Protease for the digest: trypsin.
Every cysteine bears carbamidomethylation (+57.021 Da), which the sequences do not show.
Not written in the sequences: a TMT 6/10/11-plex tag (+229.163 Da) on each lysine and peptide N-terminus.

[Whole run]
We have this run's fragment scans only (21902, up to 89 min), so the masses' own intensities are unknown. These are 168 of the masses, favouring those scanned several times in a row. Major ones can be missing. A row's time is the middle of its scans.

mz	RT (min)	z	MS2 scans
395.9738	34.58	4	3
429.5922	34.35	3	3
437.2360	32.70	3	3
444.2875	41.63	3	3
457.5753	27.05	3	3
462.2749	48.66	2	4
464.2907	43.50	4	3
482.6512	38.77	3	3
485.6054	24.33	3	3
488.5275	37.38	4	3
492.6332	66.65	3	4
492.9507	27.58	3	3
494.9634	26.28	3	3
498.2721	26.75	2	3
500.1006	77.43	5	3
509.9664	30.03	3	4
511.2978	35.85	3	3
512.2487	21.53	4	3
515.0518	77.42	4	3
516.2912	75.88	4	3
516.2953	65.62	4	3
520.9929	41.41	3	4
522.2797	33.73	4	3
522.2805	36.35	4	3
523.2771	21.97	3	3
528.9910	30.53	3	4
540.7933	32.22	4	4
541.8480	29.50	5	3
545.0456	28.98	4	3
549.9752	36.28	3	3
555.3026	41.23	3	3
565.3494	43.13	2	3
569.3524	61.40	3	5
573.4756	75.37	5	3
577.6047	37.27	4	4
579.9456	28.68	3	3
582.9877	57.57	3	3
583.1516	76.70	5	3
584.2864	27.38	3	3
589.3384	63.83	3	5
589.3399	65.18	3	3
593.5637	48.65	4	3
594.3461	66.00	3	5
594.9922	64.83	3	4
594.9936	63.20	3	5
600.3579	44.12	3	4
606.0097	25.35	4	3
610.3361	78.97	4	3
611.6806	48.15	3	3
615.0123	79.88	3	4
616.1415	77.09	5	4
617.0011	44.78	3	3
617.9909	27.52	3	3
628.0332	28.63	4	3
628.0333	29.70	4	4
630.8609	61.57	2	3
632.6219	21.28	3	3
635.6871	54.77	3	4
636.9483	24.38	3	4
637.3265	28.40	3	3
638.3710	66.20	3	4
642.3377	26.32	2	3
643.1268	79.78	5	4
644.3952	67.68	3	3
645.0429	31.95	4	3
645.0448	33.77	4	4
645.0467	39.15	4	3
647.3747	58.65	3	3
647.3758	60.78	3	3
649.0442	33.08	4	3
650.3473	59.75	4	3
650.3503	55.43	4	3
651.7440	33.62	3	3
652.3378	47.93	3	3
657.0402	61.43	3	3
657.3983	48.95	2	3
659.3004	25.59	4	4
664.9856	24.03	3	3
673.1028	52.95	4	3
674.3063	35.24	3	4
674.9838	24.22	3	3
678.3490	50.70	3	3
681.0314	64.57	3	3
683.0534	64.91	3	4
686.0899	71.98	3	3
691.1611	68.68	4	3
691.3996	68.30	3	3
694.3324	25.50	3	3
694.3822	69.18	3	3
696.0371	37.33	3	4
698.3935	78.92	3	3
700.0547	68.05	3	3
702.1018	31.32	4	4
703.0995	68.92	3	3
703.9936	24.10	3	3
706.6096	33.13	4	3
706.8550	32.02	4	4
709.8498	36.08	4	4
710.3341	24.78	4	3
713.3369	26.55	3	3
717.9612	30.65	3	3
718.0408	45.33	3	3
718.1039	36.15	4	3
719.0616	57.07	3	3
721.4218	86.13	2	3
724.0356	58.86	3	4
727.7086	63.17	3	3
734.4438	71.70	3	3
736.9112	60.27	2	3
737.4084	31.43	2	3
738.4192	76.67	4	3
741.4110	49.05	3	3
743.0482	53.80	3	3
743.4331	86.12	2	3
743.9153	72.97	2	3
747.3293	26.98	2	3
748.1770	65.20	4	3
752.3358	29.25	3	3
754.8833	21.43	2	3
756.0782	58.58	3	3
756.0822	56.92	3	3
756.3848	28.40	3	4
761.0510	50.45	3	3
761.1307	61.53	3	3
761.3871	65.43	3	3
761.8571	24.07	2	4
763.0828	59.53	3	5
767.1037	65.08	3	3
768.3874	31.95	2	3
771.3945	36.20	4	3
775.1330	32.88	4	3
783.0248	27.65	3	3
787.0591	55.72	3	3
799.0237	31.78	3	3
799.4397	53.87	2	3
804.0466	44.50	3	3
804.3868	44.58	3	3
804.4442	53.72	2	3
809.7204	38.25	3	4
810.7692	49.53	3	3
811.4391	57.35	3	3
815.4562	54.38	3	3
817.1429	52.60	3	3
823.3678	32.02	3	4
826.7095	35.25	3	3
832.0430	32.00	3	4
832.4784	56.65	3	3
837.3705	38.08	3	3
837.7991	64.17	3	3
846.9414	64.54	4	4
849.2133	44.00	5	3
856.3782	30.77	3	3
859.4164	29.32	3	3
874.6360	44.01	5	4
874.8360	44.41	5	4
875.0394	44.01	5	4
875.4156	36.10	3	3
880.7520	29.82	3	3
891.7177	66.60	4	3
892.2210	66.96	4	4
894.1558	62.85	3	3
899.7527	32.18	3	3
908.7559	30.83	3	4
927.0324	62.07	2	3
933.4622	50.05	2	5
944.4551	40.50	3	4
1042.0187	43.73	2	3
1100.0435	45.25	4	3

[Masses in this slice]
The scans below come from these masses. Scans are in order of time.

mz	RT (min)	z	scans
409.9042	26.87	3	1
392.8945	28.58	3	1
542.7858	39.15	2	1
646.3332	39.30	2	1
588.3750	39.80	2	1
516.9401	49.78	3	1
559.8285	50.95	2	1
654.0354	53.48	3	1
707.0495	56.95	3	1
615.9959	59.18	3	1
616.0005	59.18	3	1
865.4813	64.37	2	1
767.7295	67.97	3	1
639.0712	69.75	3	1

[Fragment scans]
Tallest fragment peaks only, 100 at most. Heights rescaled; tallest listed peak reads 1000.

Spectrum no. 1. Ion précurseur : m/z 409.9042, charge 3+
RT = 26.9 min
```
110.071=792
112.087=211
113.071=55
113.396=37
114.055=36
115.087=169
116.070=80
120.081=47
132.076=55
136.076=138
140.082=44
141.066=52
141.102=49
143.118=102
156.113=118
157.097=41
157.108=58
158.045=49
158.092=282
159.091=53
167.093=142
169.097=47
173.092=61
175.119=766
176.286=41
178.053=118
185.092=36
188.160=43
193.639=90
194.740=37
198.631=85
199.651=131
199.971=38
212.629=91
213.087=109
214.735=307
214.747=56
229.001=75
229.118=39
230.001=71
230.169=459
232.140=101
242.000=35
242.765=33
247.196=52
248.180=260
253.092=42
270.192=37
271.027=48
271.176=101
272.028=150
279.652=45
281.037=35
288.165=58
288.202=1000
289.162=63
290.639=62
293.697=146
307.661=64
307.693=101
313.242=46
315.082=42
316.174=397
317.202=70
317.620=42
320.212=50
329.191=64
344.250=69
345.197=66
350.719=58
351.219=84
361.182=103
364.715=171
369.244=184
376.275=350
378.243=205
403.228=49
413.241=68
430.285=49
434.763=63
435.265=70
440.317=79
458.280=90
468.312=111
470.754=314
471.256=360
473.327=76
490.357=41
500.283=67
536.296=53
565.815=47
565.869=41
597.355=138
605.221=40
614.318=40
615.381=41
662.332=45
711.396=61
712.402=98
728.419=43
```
Assignments:
ion	m/z
immonium R-NH3	112.087
y1-H2O	157.108
y1-NH3	158.092
y1	175.119
b1²⁺	193.639
intact tag	230.169
y2-H2O	270.192
y2-NH3	271.176
y2	288.202
y5²⁺	307.661
b3²⁺	307.693
b4²⁺	364.715
y3	403.228
b5²⁺	413.241
b2-NH3	468.312
b6²⁺	470.754
b6²⁺+i	471.256
y4	500.283
b3-NH3	597.355
y5	614.318
b4-NH3	711.396
b4	728.419
Best candidate: RVENPDLR (very high)

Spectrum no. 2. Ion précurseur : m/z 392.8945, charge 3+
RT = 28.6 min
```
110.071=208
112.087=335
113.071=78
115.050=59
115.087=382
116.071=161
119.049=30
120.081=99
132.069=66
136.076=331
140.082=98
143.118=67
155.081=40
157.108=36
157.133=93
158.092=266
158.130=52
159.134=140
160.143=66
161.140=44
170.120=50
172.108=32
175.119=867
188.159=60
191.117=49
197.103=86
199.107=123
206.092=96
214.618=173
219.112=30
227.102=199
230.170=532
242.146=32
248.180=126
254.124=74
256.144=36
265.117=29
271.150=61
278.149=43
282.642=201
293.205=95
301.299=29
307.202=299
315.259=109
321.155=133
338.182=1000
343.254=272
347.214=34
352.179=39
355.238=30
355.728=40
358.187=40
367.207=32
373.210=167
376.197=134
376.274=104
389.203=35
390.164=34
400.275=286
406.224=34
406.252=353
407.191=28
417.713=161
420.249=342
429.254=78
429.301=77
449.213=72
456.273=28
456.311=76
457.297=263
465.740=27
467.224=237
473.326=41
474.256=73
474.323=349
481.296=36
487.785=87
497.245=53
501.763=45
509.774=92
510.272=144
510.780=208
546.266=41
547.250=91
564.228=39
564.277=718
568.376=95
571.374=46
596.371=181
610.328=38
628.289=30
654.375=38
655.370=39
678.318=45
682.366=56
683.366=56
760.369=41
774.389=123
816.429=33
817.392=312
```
Assignments:
ion	m/z
immonium R-NH3	112.087
int. GG	115.050
immonium Y	136.076
y1-H2O	157.108
y1-NH3	158.092
y1	175.119
int. PE-CO	199.107
int. PE	227.102
intact tag	230.170
int. GGR	271.150
y4²⁺	282.642
b4²⁺	307.202
a1	315.259
y2-NH3	321.155
y2	338.182
b1	343.254
b5-NH3²⁺	347.214
y5-NH3²⁺	352.179
b5²⁺	355.728
y6²⁺	389.203
int. PEY	390.164
b2	400.275
y7²⁺	417.713
b6²⁺	420.249
a3	429.301
y3-H2O	449.213
b3	457.297
y3	467.224
y4-H2O	546.266
y4-NH3	547.250
y4	564.277
b4-NH3	596.371
y6-NH3	760.369
y7-NH3	817.392
Best candidate: LGGRPEYR (very high)

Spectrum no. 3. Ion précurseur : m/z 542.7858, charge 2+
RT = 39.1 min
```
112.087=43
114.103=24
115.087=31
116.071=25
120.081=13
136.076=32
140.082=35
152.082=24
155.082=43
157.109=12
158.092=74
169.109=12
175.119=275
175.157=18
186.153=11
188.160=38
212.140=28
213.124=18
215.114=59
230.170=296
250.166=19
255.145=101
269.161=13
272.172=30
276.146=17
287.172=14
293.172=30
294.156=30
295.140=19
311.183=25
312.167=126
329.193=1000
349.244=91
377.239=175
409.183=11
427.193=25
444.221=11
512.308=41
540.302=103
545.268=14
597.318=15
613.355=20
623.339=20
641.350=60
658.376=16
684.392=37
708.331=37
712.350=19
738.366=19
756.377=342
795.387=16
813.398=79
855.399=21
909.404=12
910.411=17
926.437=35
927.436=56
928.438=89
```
Assignments:
ion	m/z
immonium R-NH3	112.087
immonium F	120.081
immonium Y	136.076
int. GP	155.082
y1-H2O	157.109
y1-NH3	158.092
y1	175.119
intact tag	230.170
y2-NH3	255.145
y2	272.172
y3-H2O	311.183
y3-NH3	312.167
y3	329.193
a1	349.244
b1	377.239
y4-NH3	427.193
y4	444.221
a2	512.308
b2	540.302
y5	545.268
a3	613.355
b3-H2O	623.339
b3	641.350
y6	708.331
b4-H2O	738.366
b4	756.377
b5-H2O	795.387
b5	813.398
Best candidate: FYTDGPR (very high)

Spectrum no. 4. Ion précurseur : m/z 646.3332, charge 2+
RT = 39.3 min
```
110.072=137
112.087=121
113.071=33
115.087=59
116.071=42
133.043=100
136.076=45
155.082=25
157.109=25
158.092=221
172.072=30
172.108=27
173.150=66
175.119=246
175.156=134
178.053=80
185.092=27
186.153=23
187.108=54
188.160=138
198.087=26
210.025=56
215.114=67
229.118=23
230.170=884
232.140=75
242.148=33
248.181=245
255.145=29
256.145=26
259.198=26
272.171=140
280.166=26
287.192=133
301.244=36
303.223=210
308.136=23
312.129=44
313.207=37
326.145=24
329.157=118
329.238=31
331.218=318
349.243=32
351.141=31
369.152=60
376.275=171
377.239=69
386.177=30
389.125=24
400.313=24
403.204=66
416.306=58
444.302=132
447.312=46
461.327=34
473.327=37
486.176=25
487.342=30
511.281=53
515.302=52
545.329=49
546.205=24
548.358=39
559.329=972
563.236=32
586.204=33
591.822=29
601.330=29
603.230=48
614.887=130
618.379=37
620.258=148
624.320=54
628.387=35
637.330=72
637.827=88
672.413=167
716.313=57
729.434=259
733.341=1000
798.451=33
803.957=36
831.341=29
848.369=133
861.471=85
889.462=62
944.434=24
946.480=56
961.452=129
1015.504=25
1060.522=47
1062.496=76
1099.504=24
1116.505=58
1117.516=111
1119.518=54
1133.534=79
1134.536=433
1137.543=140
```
Assignments:
ion	m/z
immonium R-NH3	112.087
immonium C(cam)	133.043
y1-H2O	157.109
y1-NH3	158.092
int. GN	172.072
y1	175.119
y2-NH3	215.114
int. LD	229.118
intact tag	230.170
y2	232.140
a1	303.223
y3-NH3	329.157
b1	331.218
y4-NH3	386.177
int. GCGN	389.125
y4	403.204
a2	416.306
b2	444.302
y5-NH3	546.205
b3	559.329
y5	563.236
y6-NH3	603.230
y6	620.258
parent-H2O²⁺	637.330
parent-NH3²⁺	637.827
b4	672.413
y7-NH3	716.313
b5	729.434
y7	733.341
y8-NH3	831.341
y8	848.369
a6	861.471
b6	889.462
b7	946.480
y9	961.452
b8	1060.522
Best candidate: TLDLGCGNGR (very high)

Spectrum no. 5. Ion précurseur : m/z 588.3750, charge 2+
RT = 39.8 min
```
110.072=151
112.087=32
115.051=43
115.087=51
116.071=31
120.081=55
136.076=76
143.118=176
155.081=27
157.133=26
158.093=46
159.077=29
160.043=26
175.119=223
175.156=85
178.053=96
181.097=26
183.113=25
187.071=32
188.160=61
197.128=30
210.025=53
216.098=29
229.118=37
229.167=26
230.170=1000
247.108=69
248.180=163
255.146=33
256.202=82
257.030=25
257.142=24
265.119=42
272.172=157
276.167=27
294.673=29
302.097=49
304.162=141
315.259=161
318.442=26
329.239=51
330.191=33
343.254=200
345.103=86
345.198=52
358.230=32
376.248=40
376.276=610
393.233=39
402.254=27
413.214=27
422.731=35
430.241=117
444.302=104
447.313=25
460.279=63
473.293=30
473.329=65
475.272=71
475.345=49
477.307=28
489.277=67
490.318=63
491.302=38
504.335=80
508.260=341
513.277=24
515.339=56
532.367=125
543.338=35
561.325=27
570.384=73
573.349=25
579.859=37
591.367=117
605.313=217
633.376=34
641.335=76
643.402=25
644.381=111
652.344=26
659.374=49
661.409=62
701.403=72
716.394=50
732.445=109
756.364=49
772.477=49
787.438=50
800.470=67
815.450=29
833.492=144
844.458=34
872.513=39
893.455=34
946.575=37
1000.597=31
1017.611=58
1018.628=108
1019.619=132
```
Assignments:
ion	m/z
intact tag	230.170
a1	315.259
b1	343.254
y1	376.276
b2	444.302
y2	475.345
b3	515.339
y3	532.367
parent-NH3²⁺	579.859
y4-H2O	643.402
b4	644.381
y4	661.409
b5	701.403
y5	732.445
a6	772.477
b6	800.470
y6	833.492
Best candidate: LTAEGVK (very high)
Likely co-fragmented peptide: VMQAQGSQLTNK (3+), giving b2 460.279, y2 490.318, y3 591.367, b4 659.374, b5 787.438, b6 844.458

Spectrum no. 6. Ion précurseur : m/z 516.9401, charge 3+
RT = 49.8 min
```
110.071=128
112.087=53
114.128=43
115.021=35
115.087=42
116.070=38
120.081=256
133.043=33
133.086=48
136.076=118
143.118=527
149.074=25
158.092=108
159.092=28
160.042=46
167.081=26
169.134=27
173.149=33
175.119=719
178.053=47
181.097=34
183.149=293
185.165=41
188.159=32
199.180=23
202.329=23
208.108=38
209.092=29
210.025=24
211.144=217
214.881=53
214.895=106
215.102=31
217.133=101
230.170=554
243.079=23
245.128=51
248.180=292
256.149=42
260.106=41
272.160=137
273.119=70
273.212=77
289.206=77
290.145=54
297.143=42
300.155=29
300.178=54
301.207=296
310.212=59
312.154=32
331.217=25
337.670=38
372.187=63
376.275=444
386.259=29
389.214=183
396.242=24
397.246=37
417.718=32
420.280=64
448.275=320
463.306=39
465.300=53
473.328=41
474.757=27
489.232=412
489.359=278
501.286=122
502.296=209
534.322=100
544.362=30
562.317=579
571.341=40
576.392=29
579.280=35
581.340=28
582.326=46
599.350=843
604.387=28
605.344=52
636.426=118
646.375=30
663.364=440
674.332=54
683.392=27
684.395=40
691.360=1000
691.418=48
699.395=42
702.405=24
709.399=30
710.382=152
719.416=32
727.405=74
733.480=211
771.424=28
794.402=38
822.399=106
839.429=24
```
Assignments:
ion	m/z
immonium R-NH3	112.087
immonium F	120.081
y1-NH3	158.092
y1	175.119
int. PI-CO	183.149
int. PI	211.144
int. VD	215.102
intact tag	230.170
int. MQ	260.106
y2-NH3	273.119
a1	273.212
y2	290.145
y5²⁺	300.178
b1	301.207
int. PIV	310.212
y3-NH3	372.187
y3	389.214
a2	420.280
b2	448.275
y4	502.296
a3	534.322
b3	562.317
y5-H2O	581.340
y5-NH3	582.326
y5	599.350
a4	663.364
b4-NH3	674.332
b4	691.360
y6-H2O	709.399
y6-NH3	710.382
y6	727.405
a5	794.402
b5	822.399
Best candidate: AFNEMQPIVDR (very high)

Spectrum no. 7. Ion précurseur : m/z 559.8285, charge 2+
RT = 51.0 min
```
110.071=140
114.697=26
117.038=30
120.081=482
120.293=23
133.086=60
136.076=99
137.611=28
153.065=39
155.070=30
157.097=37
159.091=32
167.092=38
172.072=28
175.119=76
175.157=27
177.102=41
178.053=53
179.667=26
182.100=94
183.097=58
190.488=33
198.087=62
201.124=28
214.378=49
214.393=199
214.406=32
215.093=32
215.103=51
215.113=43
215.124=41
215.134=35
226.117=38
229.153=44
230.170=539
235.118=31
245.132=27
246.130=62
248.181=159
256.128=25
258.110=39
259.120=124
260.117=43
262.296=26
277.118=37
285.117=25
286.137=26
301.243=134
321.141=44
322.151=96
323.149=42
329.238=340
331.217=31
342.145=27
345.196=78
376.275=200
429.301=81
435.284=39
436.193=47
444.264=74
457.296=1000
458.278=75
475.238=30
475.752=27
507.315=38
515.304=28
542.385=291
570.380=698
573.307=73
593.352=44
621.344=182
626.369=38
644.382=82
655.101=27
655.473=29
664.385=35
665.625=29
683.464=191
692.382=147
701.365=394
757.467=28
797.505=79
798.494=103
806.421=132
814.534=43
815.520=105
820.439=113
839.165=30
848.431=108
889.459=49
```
Assignments:
ion	m/z
y1	175.119
intact tag	230.170
y2	322.151
a2	429.301
y3	436.193
b2	457.296
a3	542.385
b3	570.380
a4	655.473
b4	683.464
b5	797.505
Best candidate: QVLLNM(+15.99)R (high)

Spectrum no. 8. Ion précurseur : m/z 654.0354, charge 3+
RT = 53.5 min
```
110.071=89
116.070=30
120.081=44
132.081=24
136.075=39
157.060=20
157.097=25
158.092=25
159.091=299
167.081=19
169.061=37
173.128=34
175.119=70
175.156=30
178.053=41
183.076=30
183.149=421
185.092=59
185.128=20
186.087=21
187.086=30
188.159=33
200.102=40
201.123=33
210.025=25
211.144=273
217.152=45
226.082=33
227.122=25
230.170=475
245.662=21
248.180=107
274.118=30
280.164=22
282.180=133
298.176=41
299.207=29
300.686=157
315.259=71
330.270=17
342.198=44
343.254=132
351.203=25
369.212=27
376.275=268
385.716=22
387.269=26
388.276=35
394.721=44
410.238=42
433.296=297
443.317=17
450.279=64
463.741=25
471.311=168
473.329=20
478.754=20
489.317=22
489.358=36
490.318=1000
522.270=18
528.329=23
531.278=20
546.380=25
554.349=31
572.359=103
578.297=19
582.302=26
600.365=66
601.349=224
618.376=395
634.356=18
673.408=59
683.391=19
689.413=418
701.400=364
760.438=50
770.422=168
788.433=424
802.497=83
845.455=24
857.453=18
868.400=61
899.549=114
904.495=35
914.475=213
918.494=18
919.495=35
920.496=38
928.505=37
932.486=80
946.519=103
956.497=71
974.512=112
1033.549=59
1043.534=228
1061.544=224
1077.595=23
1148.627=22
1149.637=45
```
Assignments:
ion	m/z
int. SP-CO	157.097
int. QG-CO	158.092
immonium W	159.091
int. SP-H2O	167.081
int. PL-CO	183.149
int. SP	185.092
int. LA	185.128
int. QG	186.087
int. AQ	200.102
int. PL	211.144
y2²⁺	217.152
intact tag	230.170
y3²⁺	245.662
int. SW	274.118
int. SPL-H2O	280.164
int. PLA	282.180
int. SPL	298.176
a1	315.259
b1	343.254
int. SPLA	369.212
y1	376.275
int. PLAQ	410.238
y2	433.296
a2	443.317
y7²⁺	450.279
b2	471.311
y3	490.318
b3-H2O	554.349
b3	572.359
y4-H2O	600.365
y4-NH3	601.349
y4	618.376
a4	673.408
b4-H2O	683.391
y5	689.413
b4	701.400
a5	760.438
b5-H2O	770.422
b5	788.433
y6	802.497
y7	899.549
a6	946.519
b6-H2O	956.497
b6	974.512
a7	1033.549
b7-H2O	1043.534
b7	1061.544
Best candidate: IQTESWSPLAQGGK (very high)

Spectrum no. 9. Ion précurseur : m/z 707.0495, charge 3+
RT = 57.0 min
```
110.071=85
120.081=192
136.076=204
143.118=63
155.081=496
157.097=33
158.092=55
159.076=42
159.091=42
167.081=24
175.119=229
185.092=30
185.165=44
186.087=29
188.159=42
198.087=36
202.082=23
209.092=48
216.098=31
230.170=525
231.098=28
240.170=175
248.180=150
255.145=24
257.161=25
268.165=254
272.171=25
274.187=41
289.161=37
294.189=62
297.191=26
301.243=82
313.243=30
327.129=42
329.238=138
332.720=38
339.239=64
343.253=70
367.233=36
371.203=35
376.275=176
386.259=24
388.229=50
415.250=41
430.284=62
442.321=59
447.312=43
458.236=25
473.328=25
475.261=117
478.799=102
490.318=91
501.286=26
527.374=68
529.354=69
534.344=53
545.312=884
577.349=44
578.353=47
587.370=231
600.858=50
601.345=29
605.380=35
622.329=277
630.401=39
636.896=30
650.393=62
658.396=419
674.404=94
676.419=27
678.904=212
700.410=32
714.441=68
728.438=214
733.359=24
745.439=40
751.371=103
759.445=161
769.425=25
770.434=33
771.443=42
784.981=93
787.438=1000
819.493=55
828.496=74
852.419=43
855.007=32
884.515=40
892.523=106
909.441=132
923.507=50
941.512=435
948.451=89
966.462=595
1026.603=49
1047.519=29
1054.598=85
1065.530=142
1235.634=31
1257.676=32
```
Assignments:
ion	m/z
immonium F	120.081
int. PG	155.081
int. VG	157.097
y1-NH3	158.092
int. GT	159.076
y1	175.119
int. GGT-H2O	198.087
int. SN	202.082
int. GGT	216.098
intact tag	230.170
int. TE	231.098
y2-NH3	257.161
int. PGL	268.165
y2	274.187
a1	301.243
b1	329.238
int. PGLV	367.233
y3-NH3	371.203
y3	388.229
b2	430.284
y4-NH3	458.236
y4	475.261
b3	545.312
y5	622.329
a4	630.401
b4	658.396
y6-H2O	733.359
y6	751.371
a5	759.445
b5-H2O	769.425
b5	787.438
y7	852.419
y8	909.441
b7-H2O	923.507
b7	941.512
y9-H2O	948.451
y9	966.462
a8	1026.603
y10-H2O	1047.519
b8	1054.598
y10	1065.530
y12	1235.634
Best candidate: VTDIEPGLVGGTEFSNVR (very high)

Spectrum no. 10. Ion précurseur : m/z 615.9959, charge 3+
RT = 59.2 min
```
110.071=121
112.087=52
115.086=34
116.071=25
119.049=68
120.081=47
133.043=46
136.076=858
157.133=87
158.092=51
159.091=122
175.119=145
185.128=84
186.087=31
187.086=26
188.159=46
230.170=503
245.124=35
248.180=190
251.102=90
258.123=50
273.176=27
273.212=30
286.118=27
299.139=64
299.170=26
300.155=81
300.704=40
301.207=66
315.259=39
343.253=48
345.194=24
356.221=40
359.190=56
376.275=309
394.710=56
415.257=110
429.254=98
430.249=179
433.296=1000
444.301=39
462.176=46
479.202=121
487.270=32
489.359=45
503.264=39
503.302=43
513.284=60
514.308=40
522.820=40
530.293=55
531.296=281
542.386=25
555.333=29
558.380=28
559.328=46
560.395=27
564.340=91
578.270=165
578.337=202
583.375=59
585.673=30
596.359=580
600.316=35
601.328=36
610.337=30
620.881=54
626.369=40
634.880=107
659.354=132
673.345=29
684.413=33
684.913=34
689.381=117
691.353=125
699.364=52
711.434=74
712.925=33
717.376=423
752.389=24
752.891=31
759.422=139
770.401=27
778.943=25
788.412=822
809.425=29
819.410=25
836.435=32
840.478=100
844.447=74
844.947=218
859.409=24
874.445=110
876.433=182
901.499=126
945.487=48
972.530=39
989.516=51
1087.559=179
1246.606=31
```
Assignments:
ion	m/z
immonium Y	136.076
int. AL-CO	157.133
immonium W	159.091
int. AL	185.128
intact tag	230.170
int. WA	258.123
a1	273.212
int. LAD	300.155
b1	301.207
y1	376.275
b2	430.249
y2	433.296
a3	503.302
b3-H2O	513.284
b3	531.296
y3	596.359
a4	689.381
b4-H2O	699.364
b4	717.376
y4	759.422
b5-H2O	770.401
b5	788.412
y5	874.445
b6	901.499
y6	945.487
b7	972.530
b8	1087.559
Best candidate: AETWALADYYGK (very high)
Likely co-fragmented peptide: ITRQEIGQIVGCSR (3+), giving y1 175.119, b2 444.301, y4 479.202, y5 578.270, y6 691.353, y7 819.410, y8 876.433, y9 989.516

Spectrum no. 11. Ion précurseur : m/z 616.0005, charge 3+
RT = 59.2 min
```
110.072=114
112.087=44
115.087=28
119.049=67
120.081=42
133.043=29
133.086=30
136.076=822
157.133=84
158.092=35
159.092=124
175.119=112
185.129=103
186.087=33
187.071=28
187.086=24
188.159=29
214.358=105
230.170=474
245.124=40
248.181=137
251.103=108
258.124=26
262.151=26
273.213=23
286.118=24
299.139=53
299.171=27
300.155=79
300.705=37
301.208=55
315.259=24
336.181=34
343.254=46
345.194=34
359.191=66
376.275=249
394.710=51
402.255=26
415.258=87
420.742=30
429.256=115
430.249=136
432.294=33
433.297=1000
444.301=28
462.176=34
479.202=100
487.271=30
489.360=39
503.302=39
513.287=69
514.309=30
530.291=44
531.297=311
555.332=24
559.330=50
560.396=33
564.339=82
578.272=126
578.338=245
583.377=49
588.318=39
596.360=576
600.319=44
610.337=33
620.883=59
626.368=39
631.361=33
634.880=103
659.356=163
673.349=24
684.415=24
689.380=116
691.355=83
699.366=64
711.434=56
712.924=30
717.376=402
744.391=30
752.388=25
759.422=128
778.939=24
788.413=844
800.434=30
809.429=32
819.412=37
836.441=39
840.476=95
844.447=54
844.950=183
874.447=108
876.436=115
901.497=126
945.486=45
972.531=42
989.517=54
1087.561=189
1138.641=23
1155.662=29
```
Same precursor as scan 10 and at about the same time. The peaks in common include that scan's b7, b8, y1, y2, y3, y4, y5 and y6.
Assignments:
ion	m/z
immonium Y	136.076
int. AL-CO	157.133
immonium W	159.092
int. AL	185.129
int. AD	187.071
intact tag	230.170
int. WA	258.124
a1	273.213
int. LAD	300.155
b1	301.208
y1	376.275
a2	402.255
b2	430.249
y2	433.297
a3	503.302
b3-H2O	513.287
b3	531.297
y3	596.360
a4	689.380
b4-H2O	699.366
b4	717.376
y4	759.422
b5	788.413
y5	874.447
b6	901.497
y6	945.486
b7	972.531
b8	1087.561
Best candidate: AETWALADYYGK (very high)
Likely co-fragmented peptide: ITRQEIGQIVGCSR (3+), giving y1 175.119, y2 262.151, b2 444.301, y4 479.202, y5 578.272, y6 691.355, y7 819.412, y8 876.436, y9 989.517, b8 1155.662

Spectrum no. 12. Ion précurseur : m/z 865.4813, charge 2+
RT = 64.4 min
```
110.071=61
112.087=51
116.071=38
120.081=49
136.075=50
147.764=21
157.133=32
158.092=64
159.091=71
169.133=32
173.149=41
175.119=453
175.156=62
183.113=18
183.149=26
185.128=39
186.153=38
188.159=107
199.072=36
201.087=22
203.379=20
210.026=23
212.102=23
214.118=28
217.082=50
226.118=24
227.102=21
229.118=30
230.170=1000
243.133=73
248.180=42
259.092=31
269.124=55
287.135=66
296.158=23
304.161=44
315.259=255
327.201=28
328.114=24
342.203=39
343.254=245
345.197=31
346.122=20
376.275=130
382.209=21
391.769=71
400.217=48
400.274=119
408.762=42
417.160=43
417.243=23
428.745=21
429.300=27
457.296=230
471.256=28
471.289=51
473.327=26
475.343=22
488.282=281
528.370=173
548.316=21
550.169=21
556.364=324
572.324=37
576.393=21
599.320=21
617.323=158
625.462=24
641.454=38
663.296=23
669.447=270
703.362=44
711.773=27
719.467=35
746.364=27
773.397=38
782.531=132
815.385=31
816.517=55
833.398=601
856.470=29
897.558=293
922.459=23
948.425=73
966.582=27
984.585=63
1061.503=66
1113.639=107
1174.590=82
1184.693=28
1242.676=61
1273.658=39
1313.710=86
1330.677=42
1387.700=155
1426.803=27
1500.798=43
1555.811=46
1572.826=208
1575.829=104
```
Assignments:
ion	m/z
immonium R-NH3	112.087
int. AL-CO	157.133
y1-NH3	158.092
y1	175.119
int. AL	185.128
int. SE-H2O	199.072
int. EA	201.087
int. GGV	214.118
int. SE	217.082
int. LD	229.118
intact tag	230.170
int. LE	243.133
int. EE	259.092
y2-NH3	287.135
y2	304.161
a1	315.259
int. GGVL	327.201
int. SEE-H2O	328.114
int. LLD	342.203
b1	343.254
int. SEE	346.122
y3-NH3	400.217
b2	400.274
int. SEEA	417.160
y3	417.243
a3	429.300
b3	457.296
y4-NH3	471.256
y4	488.282
a4	528.370
b4	556.364
y5	617.323
a5	641.454
b5	669.447
y6	746.364
b6	782.531
y7-H2O	815.385
y7	833.398
parent-H2O²⁺	856.470
b7	897.558
y8	948.425
b8-H2O	966.582
b8	984.585
y9	1061.503
b9	1113.639
y10	1174.590
b10	1242.676
y11	1273.658
b11	1313.710
y12	1330.677
y13	1387.700
b12	1426.803
Best candidate: LGGVLLDSEEALER (very high)

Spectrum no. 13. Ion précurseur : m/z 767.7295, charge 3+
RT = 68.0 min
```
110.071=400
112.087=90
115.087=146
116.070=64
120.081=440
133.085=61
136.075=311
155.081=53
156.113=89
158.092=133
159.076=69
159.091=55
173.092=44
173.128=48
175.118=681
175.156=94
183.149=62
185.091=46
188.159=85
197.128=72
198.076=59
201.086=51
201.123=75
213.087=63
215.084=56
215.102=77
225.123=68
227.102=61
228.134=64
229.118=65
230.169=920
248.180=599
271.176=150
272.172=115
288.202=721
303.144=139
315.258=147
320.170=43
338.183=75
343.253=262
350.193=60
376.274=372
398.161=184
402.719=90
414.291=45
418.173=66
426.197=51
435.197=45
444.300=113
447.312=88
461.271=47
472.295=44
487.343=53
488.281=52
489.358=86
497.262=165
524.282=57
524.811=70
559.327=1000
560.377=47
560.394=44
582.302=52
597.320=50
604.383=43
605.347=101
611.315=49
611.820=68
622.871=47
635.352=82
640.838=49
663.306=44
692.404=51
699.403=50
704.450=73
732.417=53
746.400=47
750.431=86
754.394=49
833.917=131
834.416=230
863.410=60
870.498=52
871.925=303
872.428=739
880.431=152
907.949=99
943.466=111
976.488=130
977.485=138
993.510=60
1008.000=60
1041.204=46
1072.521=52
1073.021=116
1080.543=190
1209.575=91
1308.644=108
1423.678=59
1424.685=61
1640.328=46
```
Assignments:
ion	m/z
immonium R-NH3	112.087
immonium F	120.081
immonium Y	136.075
y1-NH3	158.092
int. AE-CO	173.092
int. SL-CO	173.128
y1	175.118
int. AE	201.086
int. SL	201.123
int. DV	215.102
int. LN	228.134
int. VE	229.118
intact tag	230.169
y2-NH3	271.176
y2	288.202
a1	315.258
int. YR	320.170
b1	343.253
int. DYR	435.197
b2	444.300
y4	488.281
b6²⁺	497.262
b3	559.327
b8²⁺	611.315
b8²⁺+i	611.820
y5	635.352
b12²⁺	833.917
b12²⁺+i	834.416
y7-NH3	863.410
y14²⁺	871.925
y7	880.431
b6-NH3	976.488
b6-NH3+i	977.485
b6	993.510
y9	1080.543
y12	1423.678
y12+i	1424.685
Best candidate: ITDYRDVESLNMFAELR (very high)

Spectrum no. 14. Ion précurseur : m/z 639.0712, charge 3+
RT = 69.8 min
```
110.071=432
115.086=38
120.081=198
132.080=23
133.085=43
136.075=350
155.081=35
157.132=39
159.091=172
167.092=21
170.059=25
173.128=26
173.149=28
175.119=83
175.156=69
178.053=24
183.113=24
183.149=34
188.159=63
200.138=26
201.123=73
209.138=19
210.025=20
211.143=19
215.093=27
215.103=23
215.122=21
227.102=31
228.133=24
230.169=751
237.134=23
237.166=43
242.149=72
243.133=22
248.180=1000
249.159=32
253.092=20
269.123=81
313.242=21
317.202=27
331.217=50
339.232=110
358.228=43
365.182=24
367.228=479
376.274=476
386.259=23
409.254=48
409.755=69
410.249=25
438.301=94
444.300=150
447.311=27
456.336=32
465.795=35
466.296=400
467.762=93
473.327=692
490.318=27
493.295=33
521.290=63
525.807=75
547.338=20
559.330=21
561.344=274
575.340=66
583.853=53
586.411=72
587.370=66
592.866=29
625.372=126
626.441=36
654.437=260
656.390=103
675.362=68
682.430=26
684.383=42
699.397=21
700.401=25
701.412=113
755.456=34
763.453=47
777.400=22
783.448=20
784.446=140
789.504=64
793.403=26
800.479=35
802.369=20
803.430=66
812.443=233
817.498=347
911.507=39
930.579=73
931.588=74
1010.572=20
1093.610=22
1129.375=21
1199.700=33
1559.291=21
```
Assignments:
ion	m/z
immonium Y	136.075
intact tag	230.169
y2²⁺	237.166
b1	331.217
y1	376.274
b2	444.300
y2	473.327
y3	586.411
a4	626.441
b4	654.437
a5	789.504
b5	817.498
b6	930.579
b6+i	931.588
Best candidate: TLPLYLQASLLPK (very high)

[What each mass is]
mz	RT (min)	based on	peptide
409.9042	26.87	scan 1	RVENPDLR
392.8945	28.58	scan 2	LGGRPEYR
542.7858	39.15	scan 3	FYTDGPR
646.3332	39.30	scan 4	TLDLGCGNGR
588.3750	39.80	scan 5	LTAEGVK
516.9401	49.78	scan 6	AFNEMQPIVDR
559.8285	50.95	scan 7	QVLLNM(+15.99)R
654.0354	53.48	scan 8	IQTESWSPLAQGGK
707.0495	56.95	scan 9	VTDIEPGLVGGTEFSNVR
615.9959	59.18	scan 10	AETWALADYYGK
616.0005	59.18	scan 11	AETWALADYYGK
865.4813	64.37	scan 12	LGGVLLDSEEALER
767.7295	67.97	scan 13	ITDYRDVESLNMFAELR
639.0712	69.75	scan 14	TLPLYLQASLLPK